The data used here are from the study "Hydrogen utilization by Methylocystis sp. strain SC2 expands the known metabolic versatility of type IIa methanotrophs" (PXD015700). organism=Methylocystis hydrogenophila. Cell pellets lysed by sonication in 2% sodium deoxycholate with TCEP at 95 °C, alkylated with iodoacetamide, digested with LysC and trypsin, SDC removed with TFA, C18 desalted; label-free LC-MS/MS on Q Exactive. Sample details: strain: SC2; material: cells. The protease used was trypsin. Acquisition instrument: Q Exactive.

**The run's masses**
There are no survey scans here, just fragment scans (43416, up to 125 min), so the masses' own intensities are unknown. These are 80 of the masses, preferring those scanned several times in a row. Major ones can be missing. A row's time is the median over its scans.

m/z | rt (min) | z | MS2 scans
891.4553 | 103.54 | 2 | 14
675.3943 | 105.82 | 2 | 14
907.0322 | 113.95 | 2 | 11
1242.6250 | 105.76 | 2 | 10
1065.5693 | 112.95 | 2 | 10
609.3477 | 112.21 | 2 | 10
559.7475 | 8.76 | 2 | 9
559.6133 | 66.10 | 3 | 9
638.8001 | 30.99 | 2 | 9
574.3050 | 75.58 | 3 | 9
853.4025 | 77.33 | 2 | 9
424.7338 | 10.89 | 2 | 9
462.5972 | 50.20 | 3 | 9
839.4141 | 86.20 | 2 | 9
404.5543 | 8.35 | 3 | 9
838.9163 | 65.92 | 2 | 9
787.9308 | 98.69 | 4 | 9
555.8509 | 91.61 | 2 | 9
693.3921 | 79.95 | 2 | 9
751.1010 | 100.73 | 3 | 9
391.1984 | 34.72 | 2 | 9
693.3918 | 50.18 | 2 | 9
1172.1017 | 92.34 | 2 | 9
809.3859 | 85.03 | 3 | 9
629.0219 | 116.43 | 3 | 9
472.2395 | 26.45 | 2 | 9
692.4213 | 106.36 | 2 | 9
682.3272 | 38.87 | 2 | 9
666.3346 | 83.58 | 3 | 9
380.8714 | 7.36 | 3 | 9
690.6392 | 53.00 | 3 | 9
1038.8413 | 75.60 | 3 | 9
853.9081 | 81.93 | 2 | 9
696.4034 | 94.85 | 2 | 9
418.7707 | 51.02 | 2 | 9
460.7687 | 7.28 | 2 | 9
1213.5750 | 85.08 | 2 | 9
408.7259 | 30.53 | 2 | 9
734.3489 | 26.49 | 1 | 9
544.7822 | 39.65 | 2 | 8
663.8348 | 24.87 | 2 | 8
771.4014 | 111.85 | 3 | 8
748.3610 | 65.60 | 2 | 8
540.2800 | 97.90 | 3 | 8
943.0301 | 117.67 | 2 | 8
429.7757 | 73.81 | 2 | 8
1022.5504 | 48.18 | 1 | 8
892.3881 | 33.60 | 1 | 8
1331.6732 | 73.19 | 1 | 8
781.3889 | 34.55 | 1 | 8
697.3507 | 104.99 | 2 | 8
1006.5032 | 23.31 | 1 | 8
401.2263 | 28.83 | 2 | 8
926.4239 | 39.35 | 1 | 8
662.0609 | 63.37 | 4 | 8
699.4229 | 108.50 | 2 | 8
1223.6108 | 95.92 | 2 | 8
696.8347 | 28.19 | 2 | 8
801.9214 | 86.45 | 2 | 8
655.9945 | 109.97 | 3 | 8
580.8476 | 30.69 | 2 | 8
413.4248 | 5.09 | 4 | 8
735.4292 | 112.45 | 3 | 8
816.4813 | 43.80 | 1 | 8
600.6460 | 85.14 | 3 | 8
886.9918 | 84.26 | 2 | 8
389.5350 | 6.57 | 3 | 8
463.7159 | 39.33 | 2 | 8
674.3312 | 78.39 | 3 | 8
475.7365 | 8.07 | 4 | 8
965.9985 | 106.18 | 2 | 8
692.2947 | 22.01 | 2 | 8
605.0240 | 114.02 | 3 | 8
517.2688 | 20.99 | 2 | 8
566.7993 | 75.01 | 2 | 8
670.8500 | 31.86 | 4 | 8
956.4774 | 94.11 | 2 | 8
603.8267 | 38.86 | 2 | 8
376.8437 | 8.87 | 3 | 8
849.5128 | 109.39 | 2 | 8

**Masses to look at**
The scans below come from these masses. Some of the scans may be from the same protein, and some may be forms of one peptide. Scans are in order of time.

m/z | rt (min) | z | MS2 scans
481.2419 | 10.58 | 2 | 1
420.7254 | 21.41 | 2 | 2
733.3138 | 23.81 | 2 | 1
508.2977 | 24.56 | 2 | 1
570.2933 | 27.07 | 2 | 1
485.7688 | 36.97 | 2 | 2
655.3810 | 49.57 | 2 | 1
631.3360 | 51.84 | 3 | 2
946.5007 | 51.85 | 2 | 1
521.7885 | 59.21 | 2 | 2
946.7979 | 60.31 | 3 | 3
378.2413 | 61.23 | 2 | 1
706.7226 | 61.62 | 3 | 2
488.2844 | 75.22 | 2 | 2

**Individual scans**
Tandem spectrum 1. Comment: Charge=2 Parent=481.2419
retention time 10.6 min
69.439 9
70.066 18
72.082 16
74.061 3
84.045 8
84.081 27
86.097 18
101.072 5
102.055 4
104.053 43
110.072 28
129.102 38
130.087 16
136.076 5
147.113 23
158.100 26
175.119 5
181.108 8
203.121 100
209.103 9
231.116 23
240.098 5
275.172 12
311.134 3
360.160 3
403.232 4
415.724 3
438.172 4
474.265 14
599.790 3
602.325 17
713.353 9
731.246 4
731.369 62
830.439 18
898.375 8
Peak labels: 147.113 y1 +K, 275.172 y3 +GA, 403.232 y4 +Q, 474.265 y5 +A, 602.325 y6 +Q, 731.369 y7 +E, 830.439 y8 +V, 415.724 y8^2+, 231.116 b2 +MV, 360.160 b3 +E, 129.102 y1-H2O, 130.087 y1-NH3, 713.353 y7-H2O, 203.121 a2, 72.082 imm V, 84.045 imm E-H2O, 84.081 imm K-NH3, 101.072 imm Q, 102.055 imm E, 104.053 imm M
Proposed sequence: MVEQAQGAK (99%)
Protein: Heavy metal translocating P-type ATPase (F7D13_05000, A0ABX6EG93, Methylocystis rosea)

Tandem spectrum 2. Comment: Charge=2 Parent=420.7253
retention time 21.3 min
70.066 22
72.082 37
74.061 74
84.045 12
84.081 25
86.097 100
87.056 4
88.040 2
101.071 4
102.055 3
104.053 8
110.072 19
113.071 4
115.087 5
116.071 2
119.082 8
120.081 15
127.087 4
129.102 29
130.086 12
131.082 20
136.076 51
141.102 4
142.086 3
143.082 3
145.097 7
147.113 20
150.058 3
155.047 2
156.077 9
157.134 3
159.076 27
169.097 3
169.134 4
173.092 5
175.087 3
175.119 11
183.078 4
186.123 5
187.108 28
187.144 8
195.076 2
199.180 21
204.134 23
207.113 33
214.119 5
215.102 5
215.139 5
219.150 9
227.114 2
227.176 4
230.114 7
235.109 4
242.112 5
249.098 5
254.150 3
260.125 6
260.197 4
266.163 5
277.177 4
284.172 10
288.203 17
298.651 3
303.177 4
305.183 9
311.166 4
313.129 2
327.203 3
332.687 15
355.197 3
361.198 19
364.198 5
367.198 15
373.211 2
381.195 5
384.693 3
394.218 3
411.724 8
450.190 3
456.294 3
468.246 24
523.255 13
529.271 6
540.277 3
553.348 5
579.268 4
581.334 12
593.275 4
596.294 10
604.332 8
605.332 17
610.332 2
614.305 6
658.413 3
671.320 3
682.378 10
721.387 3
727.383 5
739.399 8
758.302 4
Peak labels: 147.113 y1 +K, 204.134 y2 +G, 367.198 y3 +Y, 468.246 y4 +T, 581.334 y5 +L, 682.378 y6 +T, 739.399 y7 +G, 159.076 b2 +TG, 260.125 b3 +T, 373.211 b4 +L, 129.102 y1-H2O, 130.086 y1-NH3, 186.123 y2-H2O, 187.108 y2-NH3, 332.687 y6-H2O^2+, 721.387 y7-H2O, 361.198 y7-H2O^2+, 242.112 b3-H2O, 355.197 b4-H2O, 74.061 a1, 131.082 a2, 411.724 precursor-H2O^2+, 187.144 int(TL-CO), 215.139 int(TL), 84.081 imm K-NH3, 86.097 imm L/I, 136.076 imm Y
Proposed sequence: TGTLTYGK (99%)
Protein: Heavy metal translocating P-type ATPase (F7D13_05000, A0ABX6EG93, Methylocystis rosea)

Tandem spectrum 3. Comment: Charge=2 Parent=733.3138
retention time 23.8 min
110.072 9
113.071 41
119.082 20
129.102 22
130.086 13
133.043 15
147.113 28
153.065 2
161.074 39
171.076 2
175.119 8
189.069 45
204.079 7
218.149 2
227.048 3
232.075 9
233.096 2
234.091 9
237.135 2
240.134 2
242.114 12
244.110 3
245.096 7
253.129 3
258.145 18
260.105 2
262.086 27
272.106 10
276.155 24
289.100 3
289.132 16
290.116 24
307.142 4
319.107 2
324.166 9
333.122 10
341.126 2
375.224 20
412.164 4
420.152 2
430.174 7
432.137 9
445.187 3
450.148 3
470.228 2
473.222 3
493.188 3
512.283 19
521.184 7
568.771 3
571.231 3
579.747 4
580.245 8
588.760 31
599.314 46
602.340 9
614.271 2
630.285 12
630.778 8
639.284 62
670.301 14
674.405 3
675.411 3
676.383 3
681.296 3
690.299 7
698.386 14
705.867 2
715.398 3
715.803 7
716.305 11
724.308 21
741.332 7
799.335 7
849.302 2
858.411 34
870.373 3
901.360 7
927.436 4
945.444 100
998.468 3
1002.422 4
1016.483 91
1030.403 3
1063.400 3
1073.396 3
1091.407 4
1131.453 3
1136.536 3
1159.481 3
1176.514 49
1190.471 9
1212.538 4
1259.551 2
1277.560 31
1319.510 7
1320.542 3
Peak labels: 147.113 y1 +K, 276.155 y2 +E, 375.224 y3 +V, 512.283 y4 +H, 599.314 y5 +S, 698.386 y6 +V, 858.411 y7 +C(cam), 945.444 y8 +S, 473.222 y8^2+, 1016.483 y9 +A, 1176.514 y10 +C(cam), 588.760 y10^2+, 1277.560 y11 +T, 639.284 y11^2+, 189.069 b2 +GM, 290.116 b3 +T, 450.148 b4 +C(cam), 521.184 b5 +A, 1091.407 b10, 1190.471 b11 +V, 1319.510 b12 +E, 129.102 y1-H2O, 130.086 y1-NH3, 258.145 y2-H2O, 927.436 y8-H2O, 998.468 y9-H2O, 1159.481 y10-NH3, 580.245 y10-NH3^2+, 1259.551 y11-H2O, 630.285 y11-H2O^2+, 272.106 b3-H2O, 432.137 b4-H2O, 849.302 b8-H2O, 1073.396 b10-H2O, 161.074 a2, 493.188 a5, 724.308 precursor-H2O^2+, 204.079 int(C(cam)A-CO), 232.075 int(C(cam)A), 233.096 int(MT), 234.091 int(TC(cam)-CO), 237.135 int(HV), 260.105 int(C(cam)V), 262.086 int(TC(cam)), 319.107 int(C(cam)AS), 324.166 int(VSH), 333.122 int(TC(cam)A), 420.152 int(TC(cam)AS), 110.072 imm H, 133.043 imm C(cam)
Proposed sequence: GMTC(cam)ASC(cam)VSHVEK (99%)
Protein: Heavy metal translocating P-type ATPase (F7D13_05000, A0ABX6EG93, Methylocystis rosea)

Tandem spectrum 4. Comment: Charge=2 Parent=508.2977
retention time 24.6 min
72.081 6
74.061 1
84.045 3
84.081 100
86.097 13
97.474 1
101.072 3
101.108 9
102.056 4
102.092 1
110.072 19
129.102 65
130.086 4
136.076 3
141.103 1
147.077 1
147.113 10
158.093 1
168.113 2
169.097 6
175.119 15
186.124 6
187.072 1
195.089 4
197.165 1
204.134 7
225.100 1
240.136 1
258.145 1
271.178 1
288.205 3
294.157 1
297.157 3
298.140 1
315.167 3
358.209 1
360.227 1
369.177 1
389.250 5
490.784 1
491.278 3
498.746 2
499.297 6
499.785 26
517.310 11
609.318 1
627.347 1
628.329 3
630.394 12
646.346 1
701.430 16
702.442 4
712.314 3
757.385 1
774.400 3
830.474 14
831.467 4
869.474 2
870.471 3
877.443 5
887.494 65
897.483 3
Peak labels: 175.119 y1 +R, 288.205 y2 +L, 389.250 y3 +T, 517.310 y4 +Q, 630.394 y5 +L, 701.430 y6 +A, 830.474 y7 +E, 887.494 y8 +G, 186.124 b2 +KG, 315.167 b3 +E, 627.347 b6 +ALQ, 158.093 y1-NH3, 271.178 y2-NH3, 499.297 y4-H2O, 869.474 y8-H2O, 870.471 y8-NH3, 168.113 b2-H2O, 169.097 b2-NH3, 297.157 b3-H2O, 298.140 b3-NH3, 369.177 b4-NH3, 101.108 a1, 499.785 precursor-NH3^2+, 187.072 int(GE), 74.061 imm T, 84.045 imm E-H2O, 84.081 imm K-NH3, 86.097 imm L/I, 101.072 imm Q, 102.056 imm E
Proposed sequence: KGEALQTLR (99%)
Protein: Heavy metal translocating P-type ATPase (F7D13_05000, A0ABX6EG93, Methylocystis rosea)

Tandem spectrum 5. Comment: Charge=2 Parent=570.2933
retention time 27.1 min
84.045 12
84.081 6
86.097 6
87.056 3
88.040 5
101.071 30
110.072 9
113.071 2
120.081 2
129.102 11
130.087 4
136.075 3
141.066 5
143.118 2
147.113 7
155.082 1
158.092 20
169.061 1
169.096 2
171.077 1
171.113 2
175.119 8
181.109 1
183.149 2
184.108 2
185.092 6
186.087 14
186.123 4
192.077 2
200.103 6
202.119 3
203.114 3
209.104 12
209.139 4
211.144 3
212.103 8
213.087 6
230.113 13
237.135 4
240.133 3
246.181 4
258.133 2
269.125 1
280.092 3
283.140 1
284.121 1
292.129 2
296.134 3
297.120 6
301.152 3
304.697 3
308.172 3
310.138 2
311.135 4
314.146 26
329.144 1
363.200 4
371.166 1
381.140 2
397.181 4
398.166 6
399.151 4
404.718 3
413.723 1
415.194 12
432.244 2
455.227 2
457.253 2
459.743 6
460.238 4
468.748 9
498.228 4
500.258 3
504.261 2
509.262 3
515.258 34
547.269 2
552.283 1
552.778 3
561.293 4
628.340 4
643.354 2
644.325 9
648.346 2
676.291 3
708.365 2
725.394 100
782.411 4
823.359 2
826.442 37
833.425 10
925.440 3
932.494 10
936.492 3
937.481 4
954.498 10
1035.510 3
Peak labels: 175.119 y1 +R, 515.258 y5, 258.133 y5^2+, 628.340 y6 +L, 725.394 y7 +P, 363.200 y7^2+, 826.442 y8 +T, 413.723 y8^2+, 954.498 y9 +Q, 186.087 b2 +NA, 314.146 b3 +Q, 415.194 b4 +T, 498.228 y5-NH3, 708.365 y7-NH3, 404.718 y8-H2O^2+, 936.492 y9-H2O, 937.481 y9-NH3, 468.748 y9-H2O^2+, 169.061 b2-NH3, 296.134 b3-H2O, 297.120 b3-NH3, 397.181 b4-H2O, 398.166 b4-NH3, 87.056 a1, 158.092 a2, 561.293 precursor-H2O^2+, 155.082 int(PG), 183.149 int(PL-CO), 200.103 int(AQ), 202.119 int(QT-CO), 211.144 int(PL), 212.103 int(PGG), 230.113 int(QT), 283.140 int(AQT-H2O), 301.152 int(AQT), 84.045 imm E-H2O, 86.097 imm L/I, 101.071 imm Q
Proposed sequence: NAQTPLPGGER (99%)
Protein: Heavy metal translocating P-type ATPase (F7D13_05000, A0ABX6EG93, Methylocystis rosea)

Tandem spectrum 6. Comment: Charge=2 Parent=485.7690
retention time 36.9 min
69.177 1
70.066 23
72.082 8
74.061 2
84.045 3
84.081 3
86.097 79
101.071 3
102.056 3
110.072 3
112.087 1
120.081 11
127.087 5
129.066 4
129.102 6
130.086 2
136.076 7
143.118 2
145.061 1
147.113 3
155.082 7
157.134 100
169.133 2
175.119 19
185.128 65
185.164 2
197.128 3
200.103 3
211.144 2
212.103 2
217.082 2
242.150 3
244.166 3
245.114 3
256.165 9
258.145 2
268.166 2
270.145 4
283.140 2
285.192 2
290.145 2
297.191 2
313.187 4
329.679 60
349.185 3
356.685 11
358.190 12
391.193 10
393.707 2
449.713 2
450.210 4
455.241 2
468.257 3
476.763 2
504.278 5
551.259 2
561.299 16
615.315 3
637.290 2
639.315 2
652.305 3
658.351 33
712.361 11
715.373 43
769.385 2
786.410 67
Peak labels: 175.119 y1 +R, 290.145 y2 +D, 391.193 y3 +T, 504.278 y4 +L, 561.299 y5 +G, 658.351 y6 +P, 329.679 y6^2+, 715.373 y7 +G, 358.190 y7^2+, 786.410 y8 +A, 393.707 y8^2+, 185.128 b2 +AL, 256.165 b3 +A, 313.187 b4 +G, 349.185 y7-H2O^2+, 769.385 y8-NH3, 157.134 a2, 285.192 a4, 476.763 precursor-H2O^2+, 101.071 int(AG-CO), 127.087 int(GP-CO), 129.066 int(AG), 155.082 int(GP), 212.103 int(GPG), 217.082 int(TD), 242.150 int(LAG), 268.166 int(PGL), 283.140 int(AGPG), 70.066 imm P, 74.061 imm T, 86.097 imm L/I, 112.087 imm R-NH3
Proposed sequence: ALAGPGLTDR (99%)
Protein: a variant or close relative of Heavy metal translocating P-type ATPase (F7D13_05000, A0ABX6EG93, Methylocystis rosea)

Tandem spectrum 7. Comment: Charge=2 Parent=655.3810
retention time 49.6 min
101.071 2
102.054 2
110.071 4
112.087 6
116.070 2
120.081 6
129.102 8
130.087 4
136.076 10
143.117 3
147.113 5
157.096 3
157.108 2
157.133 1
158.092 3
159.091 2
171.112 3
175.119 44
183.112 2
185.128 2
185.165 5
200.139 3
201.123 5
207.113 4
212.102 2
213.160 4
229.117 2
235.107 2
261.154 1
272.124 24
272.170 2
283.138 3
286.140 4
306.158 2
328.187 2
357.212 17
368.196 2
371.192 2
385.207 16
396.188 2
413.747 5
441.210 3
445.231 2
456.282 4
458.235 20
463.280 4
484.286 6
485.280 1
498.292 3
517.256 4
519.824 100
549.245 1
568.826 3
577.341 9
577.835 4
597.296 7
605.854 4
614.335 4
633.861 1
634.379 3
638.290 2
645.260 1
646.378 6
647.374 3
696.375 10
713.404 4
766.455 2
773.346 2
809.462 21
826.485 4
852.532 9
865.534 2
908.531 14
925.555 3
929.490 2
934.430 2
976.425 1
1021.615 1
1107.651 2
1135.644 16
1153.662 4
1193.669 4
Peak labels: 175.119 y1 +R, 458.235 y4 +PGE, 614.335 y5 +R, 713.404 y6 +V, 826.485 y7 +L, 413.747 y7^2+, 925.555 y8 +V, 463.280 y8^2+, 519.824 y9^2+ +I, 1153.662 y10 +D, 577.341 y10^2+, 605.854 y11^2+ +G, 157.096 b2 +VG, 272.124 b3 +D, 385.207 b4 +I, 852.532 b8, 1135.644 b11 +PGE, 157.108 y1-H2O, 158.092 y1-NH3, 441.210 y4-NH3, 696.375 y6-NH3, 809.462 y7-NH3, 908.531 y8-NH3, 1021.615 y9-NH3, 568.826 y10-NH3^2+, 1193.669 y11-NH3, 129.102 a2, 357.212 a4, 1107.651 a11, 646.378 precursor-H2O^2+, 185.165 int(IV-CO), 201.123 int(DI-CO), 213.160 int(IV), 229.117 int(DI), 286.140 int(GDI), 328.187 int(DIV), 102.054 imm E, 112.087 imm R-NH3
Proposed sequence: VGDIVLVRPGER (99%)
Protein: Heavy metal translocating P-type ATPase (F7D13_05000, A0ABX6EG93, Methylocystis rosea)

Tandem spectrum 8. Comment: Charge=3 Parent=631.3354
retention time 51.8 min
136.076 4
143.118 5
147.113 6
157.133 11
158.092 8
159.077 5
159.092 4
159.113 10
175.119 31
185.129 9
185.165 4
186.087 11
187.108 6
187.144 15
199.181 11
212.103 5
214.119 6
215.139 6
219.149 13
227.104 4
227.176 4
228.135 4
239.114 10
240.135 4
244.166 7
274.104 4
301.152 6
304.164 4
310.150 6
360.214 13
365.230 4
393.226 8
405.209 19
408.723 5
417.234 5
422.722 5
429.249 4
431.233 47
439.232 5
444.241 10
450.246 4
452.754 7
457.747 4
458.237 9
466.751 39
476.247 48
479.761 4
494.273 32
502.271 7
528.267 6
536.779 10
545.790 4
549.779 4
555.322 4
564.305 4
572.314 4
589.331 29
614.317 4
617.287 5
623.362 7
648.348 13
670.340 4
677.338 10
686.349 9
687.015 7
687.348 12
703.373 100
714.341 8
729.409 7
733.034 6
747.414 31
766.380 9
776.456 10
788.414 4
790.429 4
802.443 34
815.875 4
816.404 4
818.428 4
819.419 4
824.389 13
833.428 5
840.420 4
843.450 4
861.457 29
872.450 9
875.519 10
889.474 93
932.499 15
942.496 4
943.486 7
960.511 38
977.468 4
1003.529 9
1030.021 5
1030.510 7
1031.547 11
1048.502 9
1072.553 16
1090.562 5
Peak labels: 175.119 y1 +R, 304.164 y2 +E, 405.209 y3 +T, 476.247 y4 +A, 589.331 y5 +L, 703.373 y6 +N, 802.443 y7 +V, 889.474 y8 +S, 960.511 y9 +A, 1031.547 y10 +A, 185.129 b2 +AL, 393.226 b4 +AH, 494.273 b5 +T, 648.348 b7 +PG, 747.414 b8 +V, 861.457 b9 +N, 431.233 b9^2+, 932.499 b10 +A, 466.751 b10^2+, 1003.529 b11 +A, 502.271 b11^2+, 1090.562 b12 +S, 545.790 b12^2+, 158.092 y1-NH3, 458.237 y4-H2O, 686.349 y6-NH3, 872.450 y8-NH3, 942.496 y9-H2O, 943.486 y9-NH3, 614.317 y12-NH3^2+, 729.409 b8-H2O, 843.450 b9-H2O, 422.722 b9-NH3^2+, 457.747 b10-H2O^2+, 1072.553 b12-H2O, 536.779 b12-H2O^2+, 157.133 a2, 365.230 a4, 159.077 int(AS), 159.113 int(SV-CO), 186.087 int(NA), 187.108 int(SV), 214.119 int(VN), 228.135 int(NL), 239.114 int(HT), 301.152 int(SVN), 310.150 int(AHT), 439.232 int(PGVNA)
Proposed sequence: ALAHTPGVNAASVNLATER (99%)
Protein: Heavy metal translocating P-type ATPase (F7D13_05000, A0ABX6EG93, Methylocystis rosea)

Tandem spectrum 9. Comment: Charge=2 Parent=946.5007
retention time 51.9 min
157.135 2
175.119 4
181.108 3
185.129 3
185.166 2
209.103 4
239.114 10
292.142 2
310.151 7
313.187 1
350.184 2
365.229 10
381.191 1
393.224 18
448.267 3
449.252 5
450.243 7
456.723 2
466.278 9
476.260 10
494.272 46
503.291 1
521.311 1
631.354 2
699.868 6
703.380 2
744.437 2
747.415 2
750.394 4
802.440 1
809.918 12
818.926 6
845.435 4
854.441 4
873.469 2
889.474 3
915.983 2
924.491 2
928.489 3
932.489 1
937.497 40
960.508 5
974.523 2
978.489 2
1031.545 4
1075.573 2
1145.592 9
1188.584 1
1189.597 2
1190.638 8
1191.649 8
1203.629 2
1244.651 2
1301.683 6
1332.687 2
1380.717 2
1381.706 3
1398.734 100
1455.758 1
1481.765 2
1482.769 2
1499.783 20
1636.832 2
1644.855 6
Same neutral mass as scan 8, in a different charge state and at about the same time. The peaks in common include scan 8's b8, b10, y1, y6, y7, y8, y9 and y10.
Peak labels: 175.119 y1 +R, 703.380 y6, 802.440 y7 +V, 889.474 y8 +S, 960.508 y9 +A, 1031.545 y10 +A, 1145.592 y11 +N, 1244.651 y12 +V, 1301.683 y13 +G, 1398.734 y14 +P, 699.868 y14^2+, 1499.783 y15 +T, 750.394 y15^2+, 1636.832 y16 +H, 818.926 y16^2+, 854.441 y17^2+ +A, 185.129 b2 +AL, 393.224 b4 +AH, 494.272 b5 +T, 747.415 b8 +PGV, 932.489 b10 +NA, 1380.717 y14-H2O, 1381.706 y14-NH3, 1481.765 y15-H2O, 1482.769 y15-NH3, 809.918 y16-H2O^2+, 845.435 y17-H2O^2+, 476.260 b5-H2O, 157.135 a2, 365.229 a4, 466.278 a5, 937.497 precursor-H2O^2+, 181.108 int(AH-CO), 209.103 int(AH), 239.114 int(HT), 292.142 int(AHT-H2O), 310.151 int(AHT)
Proposed sequence: ALAHTPGVNAASVNLATER (99%)
Protein: Heavy metal translocating P-type ATPase (F7D13_05000, A0ABX6EG93, Methylocystis rosea)

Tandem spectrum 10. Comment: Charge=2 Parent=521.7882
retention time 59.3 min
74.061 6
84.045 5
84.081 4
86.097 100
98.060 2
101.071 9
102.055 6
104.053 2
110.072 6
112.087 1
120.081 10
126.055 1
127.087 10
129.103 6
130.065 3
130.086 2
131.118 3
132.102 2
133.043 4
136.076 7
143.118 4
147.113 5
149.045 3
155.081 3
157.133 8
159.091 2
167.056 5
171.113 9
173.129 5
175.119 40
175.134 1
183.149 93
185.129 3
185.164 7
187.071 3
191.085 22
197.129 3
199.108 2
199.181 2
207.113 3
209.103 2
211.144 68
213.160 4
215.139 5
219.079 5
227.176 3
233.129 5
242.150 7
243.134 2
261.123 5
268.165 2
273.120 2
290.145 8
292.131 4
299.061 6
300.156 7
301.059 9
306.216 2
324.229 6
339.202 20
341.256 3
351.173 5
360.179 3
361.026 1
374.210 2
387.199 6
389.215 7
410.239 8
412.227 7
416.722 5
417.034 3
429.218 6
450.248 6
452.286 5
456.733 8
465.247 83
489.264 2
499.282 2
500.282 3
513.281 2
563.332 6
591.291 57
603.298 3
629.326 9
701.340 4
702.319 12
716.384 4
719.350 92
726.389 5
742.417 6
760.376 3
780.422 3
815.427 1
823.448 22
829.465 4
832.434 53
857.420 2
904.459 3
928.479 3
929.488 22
Peak labels: 175.119 y1 +R, 290.145 y2 +D, 389.215 y3 +V, 591.291 y5 +AM, 719.350 y6 +Q, 360.179 y6^2+, 832.434 y7 +I, 416.722 y7^2+, 929.488 y8 +P, 465.247 y8^2+, 211.144 b2 +LP, 324.229 b3 +I, 452.286 b4 +Q, 273.120 y2-NH3, 701.340 y6-H2O, 702.319 y6-NH3, 351.173 y6-H2O^2+, 456.733 y8-NH3^2+, 306.216 b3-H2O, 183.149 a2, 513.281 precursor-NH3^2+, 242.150 int(IQ), 339.202 int(PIQ), 410.239 int(PIQA), 84.045 imm Q-NH3, 86.097 imm L/I, 101.071 imm Q, 104.053 imm M, 112.087 imm R-NH3
Proposed sequence: LPIQAMVDR (99%)
Protein: Heavy metal translocating P-type ATPase (F7D13_05000, A0ABX6EG93, Methylocystis rosea)

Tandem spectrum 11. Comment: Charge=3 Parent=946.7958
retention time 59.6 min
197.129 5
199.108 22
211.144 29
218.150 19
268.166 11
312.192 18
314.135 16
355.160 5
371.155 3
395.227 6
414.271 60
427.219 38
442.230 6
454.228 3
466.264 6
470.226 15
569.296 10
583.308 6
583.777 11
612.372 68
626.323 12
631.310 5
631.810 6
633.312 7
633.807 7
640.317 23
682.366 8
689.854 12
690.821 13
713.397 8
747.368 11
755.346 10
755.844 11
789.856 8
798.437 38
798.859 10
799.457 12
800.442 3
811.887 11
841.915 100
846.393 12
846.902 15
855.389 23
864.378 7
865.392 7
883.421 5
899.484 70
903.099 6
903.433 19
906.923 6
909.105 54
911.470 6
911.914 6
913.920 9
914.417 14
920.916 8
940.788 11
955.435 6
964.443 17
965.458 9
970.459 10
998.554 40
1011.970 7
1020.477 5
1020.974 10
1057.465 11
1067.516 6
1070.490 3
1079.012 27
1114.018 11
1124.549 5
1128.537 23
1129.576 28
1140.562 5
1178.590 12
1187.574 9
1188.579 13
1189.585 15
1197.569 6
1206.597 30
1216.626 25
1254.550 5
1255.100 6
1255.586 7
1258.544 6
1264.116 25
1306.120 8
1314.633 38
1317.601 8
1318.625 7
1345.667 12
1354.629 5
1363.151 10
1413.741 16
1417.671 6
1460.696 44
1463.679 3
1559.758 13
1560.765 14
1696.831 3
Peak labels: 218.150 y2 +AK, 414.271 y4 +PV, 612.372 y6 +PT, 798.437 y8 +GE, 899.484 y9 +T, 998.554 y10 +V, 1216.626 y12 +SM, 1345.667 y13 +E, 1460.696 y14 +D, 1559.758 y15 +V, 1696.831 y16 +H, 1079.012 y21^2+, 1128.537 y22^2+ +V, 1206.597 y24^2+ +GV, 1264.116 y25^2+ +D, 1314.633 y26^2+ +T, 1363.151 y27^2+ +P, 909.105 y27^3+, 211.144 b2 +IP, 312.192 b3 +T, 427.219 b4 +D, 583.308 b6 +GV, 640.317 b13^2+, 689.854 b14^2+ +V, 747.368 b15^2+ +D, 811.887 b16^2+ +E, 920.916 b18^2+ +SM, 970.459 b19^2+ +V, 1020.974 b20^2+ +T, 1114.018 b22^2+ +GE, 883.421 y17-H2O^2+, 1070.490 y21-NH3^2+, 1197.569 y24-H2O^2+, 1255.100 y25-H2O^2+, 1255.586 y25-NH3^2+, 1306.120 y26-NH3^2+, 1354.629 y27-NH3^2+, 1124.549 b12-H2O, 631.310 b13-H2O^2+, 631.810 b13-NH3^2+, 846.393 b17-H2O^2+, 911.914 b18-H2O^2+, 1011.970 b20-H2O^2+, 940.788 precursor-H2O^3+, 197.129 int(PV), 199.108 int(PT), 268.166 int(PVA), 314.135 int(PTD), 371.155 int(PTDG), 395.227 int(PTPV), 466.264 int(PTPVA), 470.226 int(PTDGV), 569.296 int(PTDGVV), 846.902 b17-H2O^2+ iso1, 1560.765 y15 iso1
Proposed sequence: IPTDGVVTQGSSHVDESMVTGEPTPVAK (99%)
Protein: Heavy metal translocating P-type ATPase (F7D13_05000, A0ABX6EG93, Methylocystis rosea)

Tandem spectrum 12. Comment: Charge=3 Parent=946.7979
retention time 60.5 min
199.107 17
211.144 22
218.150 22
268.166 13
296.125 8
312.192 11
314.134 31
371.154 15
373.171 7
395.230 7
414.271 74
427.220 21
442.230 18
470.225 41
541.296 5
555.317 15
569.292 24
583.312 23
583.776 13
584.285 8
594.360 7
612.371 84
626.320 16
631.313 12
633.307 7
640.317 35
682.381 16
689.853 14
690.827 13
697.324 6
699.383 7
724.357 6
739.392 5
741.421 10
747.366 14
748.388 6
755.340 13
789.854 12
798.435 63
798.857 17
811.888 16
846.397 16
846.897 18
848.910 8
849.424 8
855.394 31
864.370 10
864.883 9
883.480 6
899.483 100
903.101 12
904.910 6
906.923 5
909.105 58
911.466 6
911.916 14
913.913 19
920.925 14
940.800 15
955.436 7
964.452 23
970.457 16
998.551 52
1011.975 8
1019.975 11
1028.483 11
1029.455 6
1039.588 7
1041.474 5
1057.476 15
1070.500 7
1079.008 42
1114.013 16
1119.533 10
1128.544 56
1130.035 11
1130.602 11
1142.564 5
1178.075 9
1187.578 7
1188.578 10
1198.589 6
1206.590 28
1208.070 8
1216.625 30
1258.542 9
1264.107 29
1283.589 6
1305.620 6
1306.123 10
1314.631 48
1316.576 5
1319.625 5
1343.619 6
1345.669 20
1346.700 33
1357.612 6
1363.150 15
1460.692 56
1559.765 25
The same precursor as scan 11. Recurring here: scan 11's y15, y21^2+, y22^2+, y24^2+, y25^2+, y26^2+, y27^2+ and y27^3+.
Peak labels: 218.150 y2 +AK, 414.271 y4 +PV, 612.371 y6 +PT, 741.421 y7 +E, 798.435 y8 +G, 899.483 y9 +T, 998.551 y10 +V, 1216.625 y12 +SM, 1345.669 y13 +E, 1460.692 y14 +D, 1559.765 y15 +V, 848.910 y16^2+ +H, 964.452 y19^2+ +GSS, 1028.483 y20^2+ +Q, 1079.008 y21^2+ +T, 1128.544 y22^2+ +V, 1178.075 y23^2+ +V, 1206.590 y24^2+ +G, 1264.107 y25^2+ +D, 1314.631 y26^2+ +T, 1363.150 y27^2+ +P, 909.105 y27^3+, 211.144 b2 +IP, 312.192 b3 +T, 427.220 b4 +D, 583.312 b6 +GV, 682.381 b7 +V, 1142.564 b12, 640.317 b13^2+ +H, 689.853 b14^2+ +V, 747.366 b15^2+ +D, 811.888 b16^2+ +E, 855.394 b17^2+ +S, 920.925 b18^2+ +M, 970.457 b19^2+ +V, 1114.013 b22^2+ +TGE, 594.360 y6-H2O, 1019.975 y20-NH3^2+, 1070.500 y21-NH3^2+, 1119.533 y22-H2O^2+, 1305.620 y26-H2O^2+, 1306.123 y26-NH3^2+, 631.313 b13-H2O^2+, 846.397 b17-H2O^2+, 846.897 b17-NH3^2+, 911.916 b18-H2O^2+, 1011.975 b20-H2O^2+, 555.317 a6, 940.800 precursor-H2O^3+, 199.107 int(PT), 268.166 int(PVA), 296.125 int(PTD-H2O), 314.134 int(PTD), 371.154 int(PTDG), 373.171 int(TDGV), 395.230 int(PTPV), 470.225 int(PTDGV), 569.292 int(PTDGVV)
Proposed sequence: IPTDGVVTQGSSHVDESMVTGEPTPVAK (99%)
Protein: Heavy metal translocating P-type ATPase (F7D13_05000, A0ABX6EG93, Methylocystis rosea)

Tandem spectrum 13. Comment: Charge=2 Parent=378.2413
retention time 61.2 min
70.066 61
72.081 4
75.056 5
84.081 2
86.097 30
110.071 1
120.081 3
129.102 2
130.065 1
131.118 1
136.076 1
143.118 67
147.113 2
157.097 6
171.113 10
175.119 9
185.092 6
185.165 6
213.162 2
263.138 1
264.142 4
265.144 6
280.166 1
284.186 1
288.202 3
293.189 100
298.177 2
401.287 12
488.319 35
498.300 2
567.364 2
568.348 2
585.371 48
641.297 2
Peak labels: 175.119 y1 +R, 288.202 y2 +L, 401.287 y3 +L, 488.319 y4 +S, 585.371 y5 +P, 293.189 y5^2+, 171.113 b2 +GI, 567.364 y5-H2O, 568.348 y5-NH3, 284.186 y5-H2O^2+, 143.118 a2, 157.097 int(PS-CO), 185.092 int(PS), 280.166 int(IPS-H2O), 298.177 int(IPS), 70.066 imm P, 86.097 imm L/I
Proposed sequence: GIPSLLR (90%)
Protein: Heavy metal translocating P-type ATPase (F7D13_05000, A0ABX6EG93, Methylocystis rosea)

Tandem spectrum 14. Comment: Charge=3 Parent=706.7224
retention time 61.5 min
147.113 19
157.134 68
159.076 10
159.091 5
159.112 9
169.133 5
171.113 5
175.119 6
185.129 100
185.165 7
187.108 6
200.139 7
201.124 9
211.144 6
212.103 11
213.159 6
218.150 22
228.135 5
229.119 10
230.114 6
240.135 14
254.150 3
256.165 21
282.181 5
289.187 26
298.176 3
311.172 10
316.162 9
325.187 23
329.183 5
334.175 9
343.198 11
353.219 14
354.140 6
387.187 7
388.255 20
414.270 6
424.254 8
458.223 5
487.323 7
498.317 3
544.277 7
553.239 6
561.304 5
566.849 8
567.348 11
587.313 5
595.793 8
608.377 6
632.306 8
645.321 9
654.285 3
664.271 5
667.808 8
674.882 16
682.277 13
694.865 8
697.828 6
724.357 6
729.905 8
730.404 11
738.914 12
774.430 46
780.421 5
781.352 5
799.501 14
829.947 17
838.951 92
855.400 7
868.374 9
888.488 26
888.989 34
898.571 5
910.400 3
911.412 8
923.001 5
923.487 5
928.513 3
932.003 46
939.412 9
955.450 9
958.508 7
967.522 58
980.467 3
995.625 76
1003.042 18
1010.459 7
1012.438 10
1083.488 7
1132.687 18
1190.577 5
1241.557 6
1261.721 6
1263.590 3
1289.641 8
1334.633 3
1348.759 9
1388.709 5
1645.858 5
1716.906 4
Peak labels: 147.113 y1 +K, 218.150 y2 +A, 289.187 y3 +A, 388.255 y4 +V, 487.323 y5 +V, 799.501 y9, 898.571 y10 +V, 995.625 y11 +P, 498.317 y11^2+, 1132.687 y12 +H, 566.849 y12^2+, 1261.721 y13 +E, 1348.759 y14 +S, 674.882 y14^2+, 738.914 y15^2+ +Q, 774.430 y16^2+ +A, 838.951 y17^2+ +E, 888.488 y18^2+ +V, 932.003 y19^2+ +S, 967.522 y20^2+ +A, 1003.042 y21^2+ +A, 185.129 b2 +LA, 256.165 b3 +A, 343.198 b4 +S, 724.357 b15^2+, 200.139 y2-H2O, 201.124 y2-NH3, 729.905 y15-H2O^2+, 730.404 y15-NH3^2+, 829.947 y17-H2O^2+, 923.001 y19-H2O^2+, 923.487 y19-NH3^2+, 958.508 y20-H2O^2+, 325.187 b4-H2O, 424.254 b5-H2O, 157.134 a2, 159.076 int(AS), 159.112 int(SV-CO), 171.113 int(VA), 185.165 int(LV-CO), 187.108 int(SV), 212.103 int(AAS-H2O), 213.159 int(LV), 228.135 int(VGA), 229.119 int(VE), 230.114 int(AAS), 254.150 int(PVG), 329.183 int(AASV), 354.140 int(SEH), 387.187 int(ASVE), 567.348 y12^2+ iso1, 888.989 y18^2+ iso1
Proposed sequence: LAASVEAQSEHPVGAALVVAAK (99%)
Protein: Heavy metal translocating P-type ATPase (F7D13_05000, A0ABX6EG93, Methylocystis rosea)

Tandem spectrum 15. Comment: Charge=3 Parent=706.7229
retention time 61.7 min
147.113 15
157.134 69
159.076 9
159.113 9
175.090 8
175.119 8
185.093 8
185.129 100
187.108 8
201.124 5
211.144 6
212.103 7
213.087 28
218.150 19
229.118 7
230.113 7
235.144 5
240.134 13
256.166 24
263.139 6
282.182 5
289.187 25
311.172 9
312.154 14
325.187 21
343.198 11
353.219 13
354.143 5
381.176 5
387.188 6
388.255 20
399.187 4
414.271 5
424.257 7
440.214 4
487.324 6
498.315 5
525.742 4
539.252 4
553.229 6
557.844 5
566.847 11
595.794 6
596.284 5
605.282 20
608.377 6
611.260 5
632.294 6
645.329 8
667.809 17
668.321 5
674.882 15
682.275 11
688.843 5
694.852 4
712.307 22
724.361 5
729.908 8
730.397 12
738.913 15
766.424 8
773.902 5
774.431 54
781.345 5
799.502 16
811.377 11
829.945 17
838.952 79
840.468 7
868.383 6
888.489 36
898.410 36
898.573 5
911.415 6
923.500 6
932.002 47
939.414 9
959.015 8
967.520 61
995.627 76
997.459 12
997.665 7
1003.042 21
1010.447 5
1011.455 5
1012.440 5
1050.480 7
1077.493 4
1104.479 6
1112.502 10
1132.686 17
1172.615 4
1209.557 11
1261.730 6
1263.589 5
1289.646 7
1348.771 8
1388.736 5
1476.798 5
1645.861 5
The same precursor as scan 14 and at about the same time. The peaks in common include scan 14's y14^2+, y15^2+, y16^2+, y17^2+, y18^2+, y19^2+, y20^2+ and y21^2+.
Peak labels: 147.113 y1 +K, 218.150 y2 +A, 289.187 y3 +A, 388.255 y4 +V, 487.324 y5 +V, 799.502 y9, 898.573 y10 +V, 995.627 y11 +P, 498.315 y11^2+, 1132.686 y12 +H, 566.847 y12^2+, 1261.730 y13 +E, 674.882 y14^2+ +S, 738.913 y15^2+ +Q, 774.431 y16^2+ +A, 838.952 y17^2+ +E, 888.489 y18^2+ +V, 932.002 y19^2+ +S, 967.520 y20^2+ +A, 1003.042 y21^2+ +A, 185.129 b2 +LA, 256.166 b3 +A, 343.198 b4 +S, 688.843 b14^2+, 724.361 b15^2+ +A, 201.124 y2-NH3, 729.908 y15-H2O^2+, 730.397 y15-NH3^2+, 829.945 y17-H2O^2+, 959.015 y20-NH3^2+, 325.187 b4-H2O, 424.257 b5-H2O, 157.134 a2, 159.076 int(AS), 159.113 int(SV-CO), 187.108 int(SV), 212.103 int(AAS-H2O), 229.118 int(VE), 230.113 int(AAS), 354.143 int(SEH), 387.188 int(ASVE)
Proposed sequence: LAASVEAQSEHPVGAALVVAAK (99%)
Protein: Heavy metal translocating P-type ATPase (F7D13_05000, A0ABX6EG93, Methylocystis rosea)

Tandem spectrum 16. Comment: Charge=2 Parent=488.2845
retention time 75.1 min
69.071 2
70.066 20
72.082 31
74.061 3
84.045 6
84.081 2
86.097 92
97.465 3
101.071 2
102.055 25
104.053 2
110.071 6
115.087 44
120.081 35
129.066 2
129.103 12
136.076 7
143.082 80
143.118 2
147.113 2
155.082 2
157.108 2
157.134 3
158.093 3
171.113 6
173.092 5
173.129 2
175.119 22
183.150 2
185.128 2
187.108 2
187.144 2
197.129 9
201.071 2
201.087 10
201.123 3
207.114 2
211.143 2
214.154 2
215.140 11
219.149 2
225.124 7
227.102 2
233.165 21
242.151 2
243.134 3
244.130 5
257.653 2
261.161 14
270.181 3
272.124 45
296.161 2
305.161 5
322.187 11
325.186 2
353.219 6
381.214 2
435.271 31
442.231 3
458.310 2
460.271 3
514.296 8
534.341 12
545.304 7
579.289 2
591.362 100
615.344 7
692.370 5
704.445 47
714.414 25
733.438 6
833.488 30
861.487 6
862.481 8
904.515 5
Peak labels: 175.119 y1 +R, 322.187 y2 +F, 435.271 y3 +L, 534.341 y4 +V, 591.362 y5 +G, 704.445 y6 +L, 833.488 y7 +E, 143.082 b2 +AA, 272.124 b3 +E, 442.231 b5 +LG, 157.108 y1-H2O, 158.093 y1-NH3, 305.161 y2-NH3, 115.087 a2, 244.130 a3, 143.118 int(LG-CO), 171.113 int(LG), 173.092 int(AE-CO), 201.087 int(AE), 215.140 int(EL-CO), 225.124 int(EL-H2O), 233.165 int(LF-CO), 243.134 int(EL), 261.161 int(LF), 270.181 int(LGV), 72.082 imm V, 84.045 imm E-H2O, 86.097 imm L/I, 102.055 imm E, 120.081 imm F
Proposed sequence: AAELGVLFR (99%)
Protein: Heavy metal translocating P-type ATPase (F7D13_05000, A0ABX6EG93, Methylocystis rosea)

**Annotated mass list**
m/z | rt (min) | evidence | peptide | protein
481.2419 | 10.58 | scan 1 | MVEQAQGAK | Heavy metal translocating P-type ATPase (A0ABX6EG93)
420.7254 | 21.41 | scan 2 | TGTLTYGK | Heavy metal translocating P-type ATPase (A0ABX6EG93)
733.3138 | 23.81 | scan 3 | GMTC(cam)ASC(cam)VSHVEK | Heavy metal translocating P-type ATPase (A0ABX6EG93)
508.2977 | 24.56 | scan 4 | KGEALQTLR | Heavy metal translocating P-type ATPase (A0ABX6EG93)
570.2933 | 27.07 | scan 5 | NAQTPLPGGER | Heavy metal translocating P-type ATPase (A0ABX6EG93)
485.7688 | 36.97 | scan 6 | ALAGPGLTDR | a variant or close relative of Heavy metal translocating P-type ATPase (A0ABX6EG93)
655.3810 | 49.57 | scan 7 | VGDIVLVRPGER | Heavy metal translocating P-type ATPase (A0ABX6EG93)
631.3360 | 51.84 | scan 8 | ALAHTPGVNAASVNLATER | Heavy metal translocating P-type ATPase (A0ABX6EG93)
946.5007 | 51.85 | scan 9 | ALAHTPGVNAASVNLATER | Heavy metal translocating P-type ATPase (A0ABX6EG93)
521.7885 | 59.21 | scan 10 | LPIQAMVDR | Heavy metal translocating P-type ATPase (A0ABX6EG93)
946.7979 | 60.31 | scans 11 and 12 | IPTDGVVTQGSSHVDESMVTGEPTPVAK | Heavy metal translocating P-type ATPase (A0ABX6EG93)
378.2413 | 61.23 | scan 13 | GIPSLLR | Heavy metal translocating P-type ATPase (A0ABX6EG93)
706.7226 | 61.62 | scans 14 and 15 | LAASVEAQSEHPVGAALVVAAK | Heavy metal translocating P-type ATPase (A0ABX6EG93)
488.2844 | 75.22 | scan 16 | AAELGVLFR | Heavy metal translocating P-type ATPase (A0ABX6EG93)

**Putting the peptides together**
- Scans 1, 2, 3, 4, 5, 6, 7, 8, 9, 10, 11, 12, 13, 14, 15 and 16: 13 peptides of Heavy metal translocating P-type ATPase (F7D13_05000, A0ABX6EG93, Methylocystis rosea) or of its close relatives.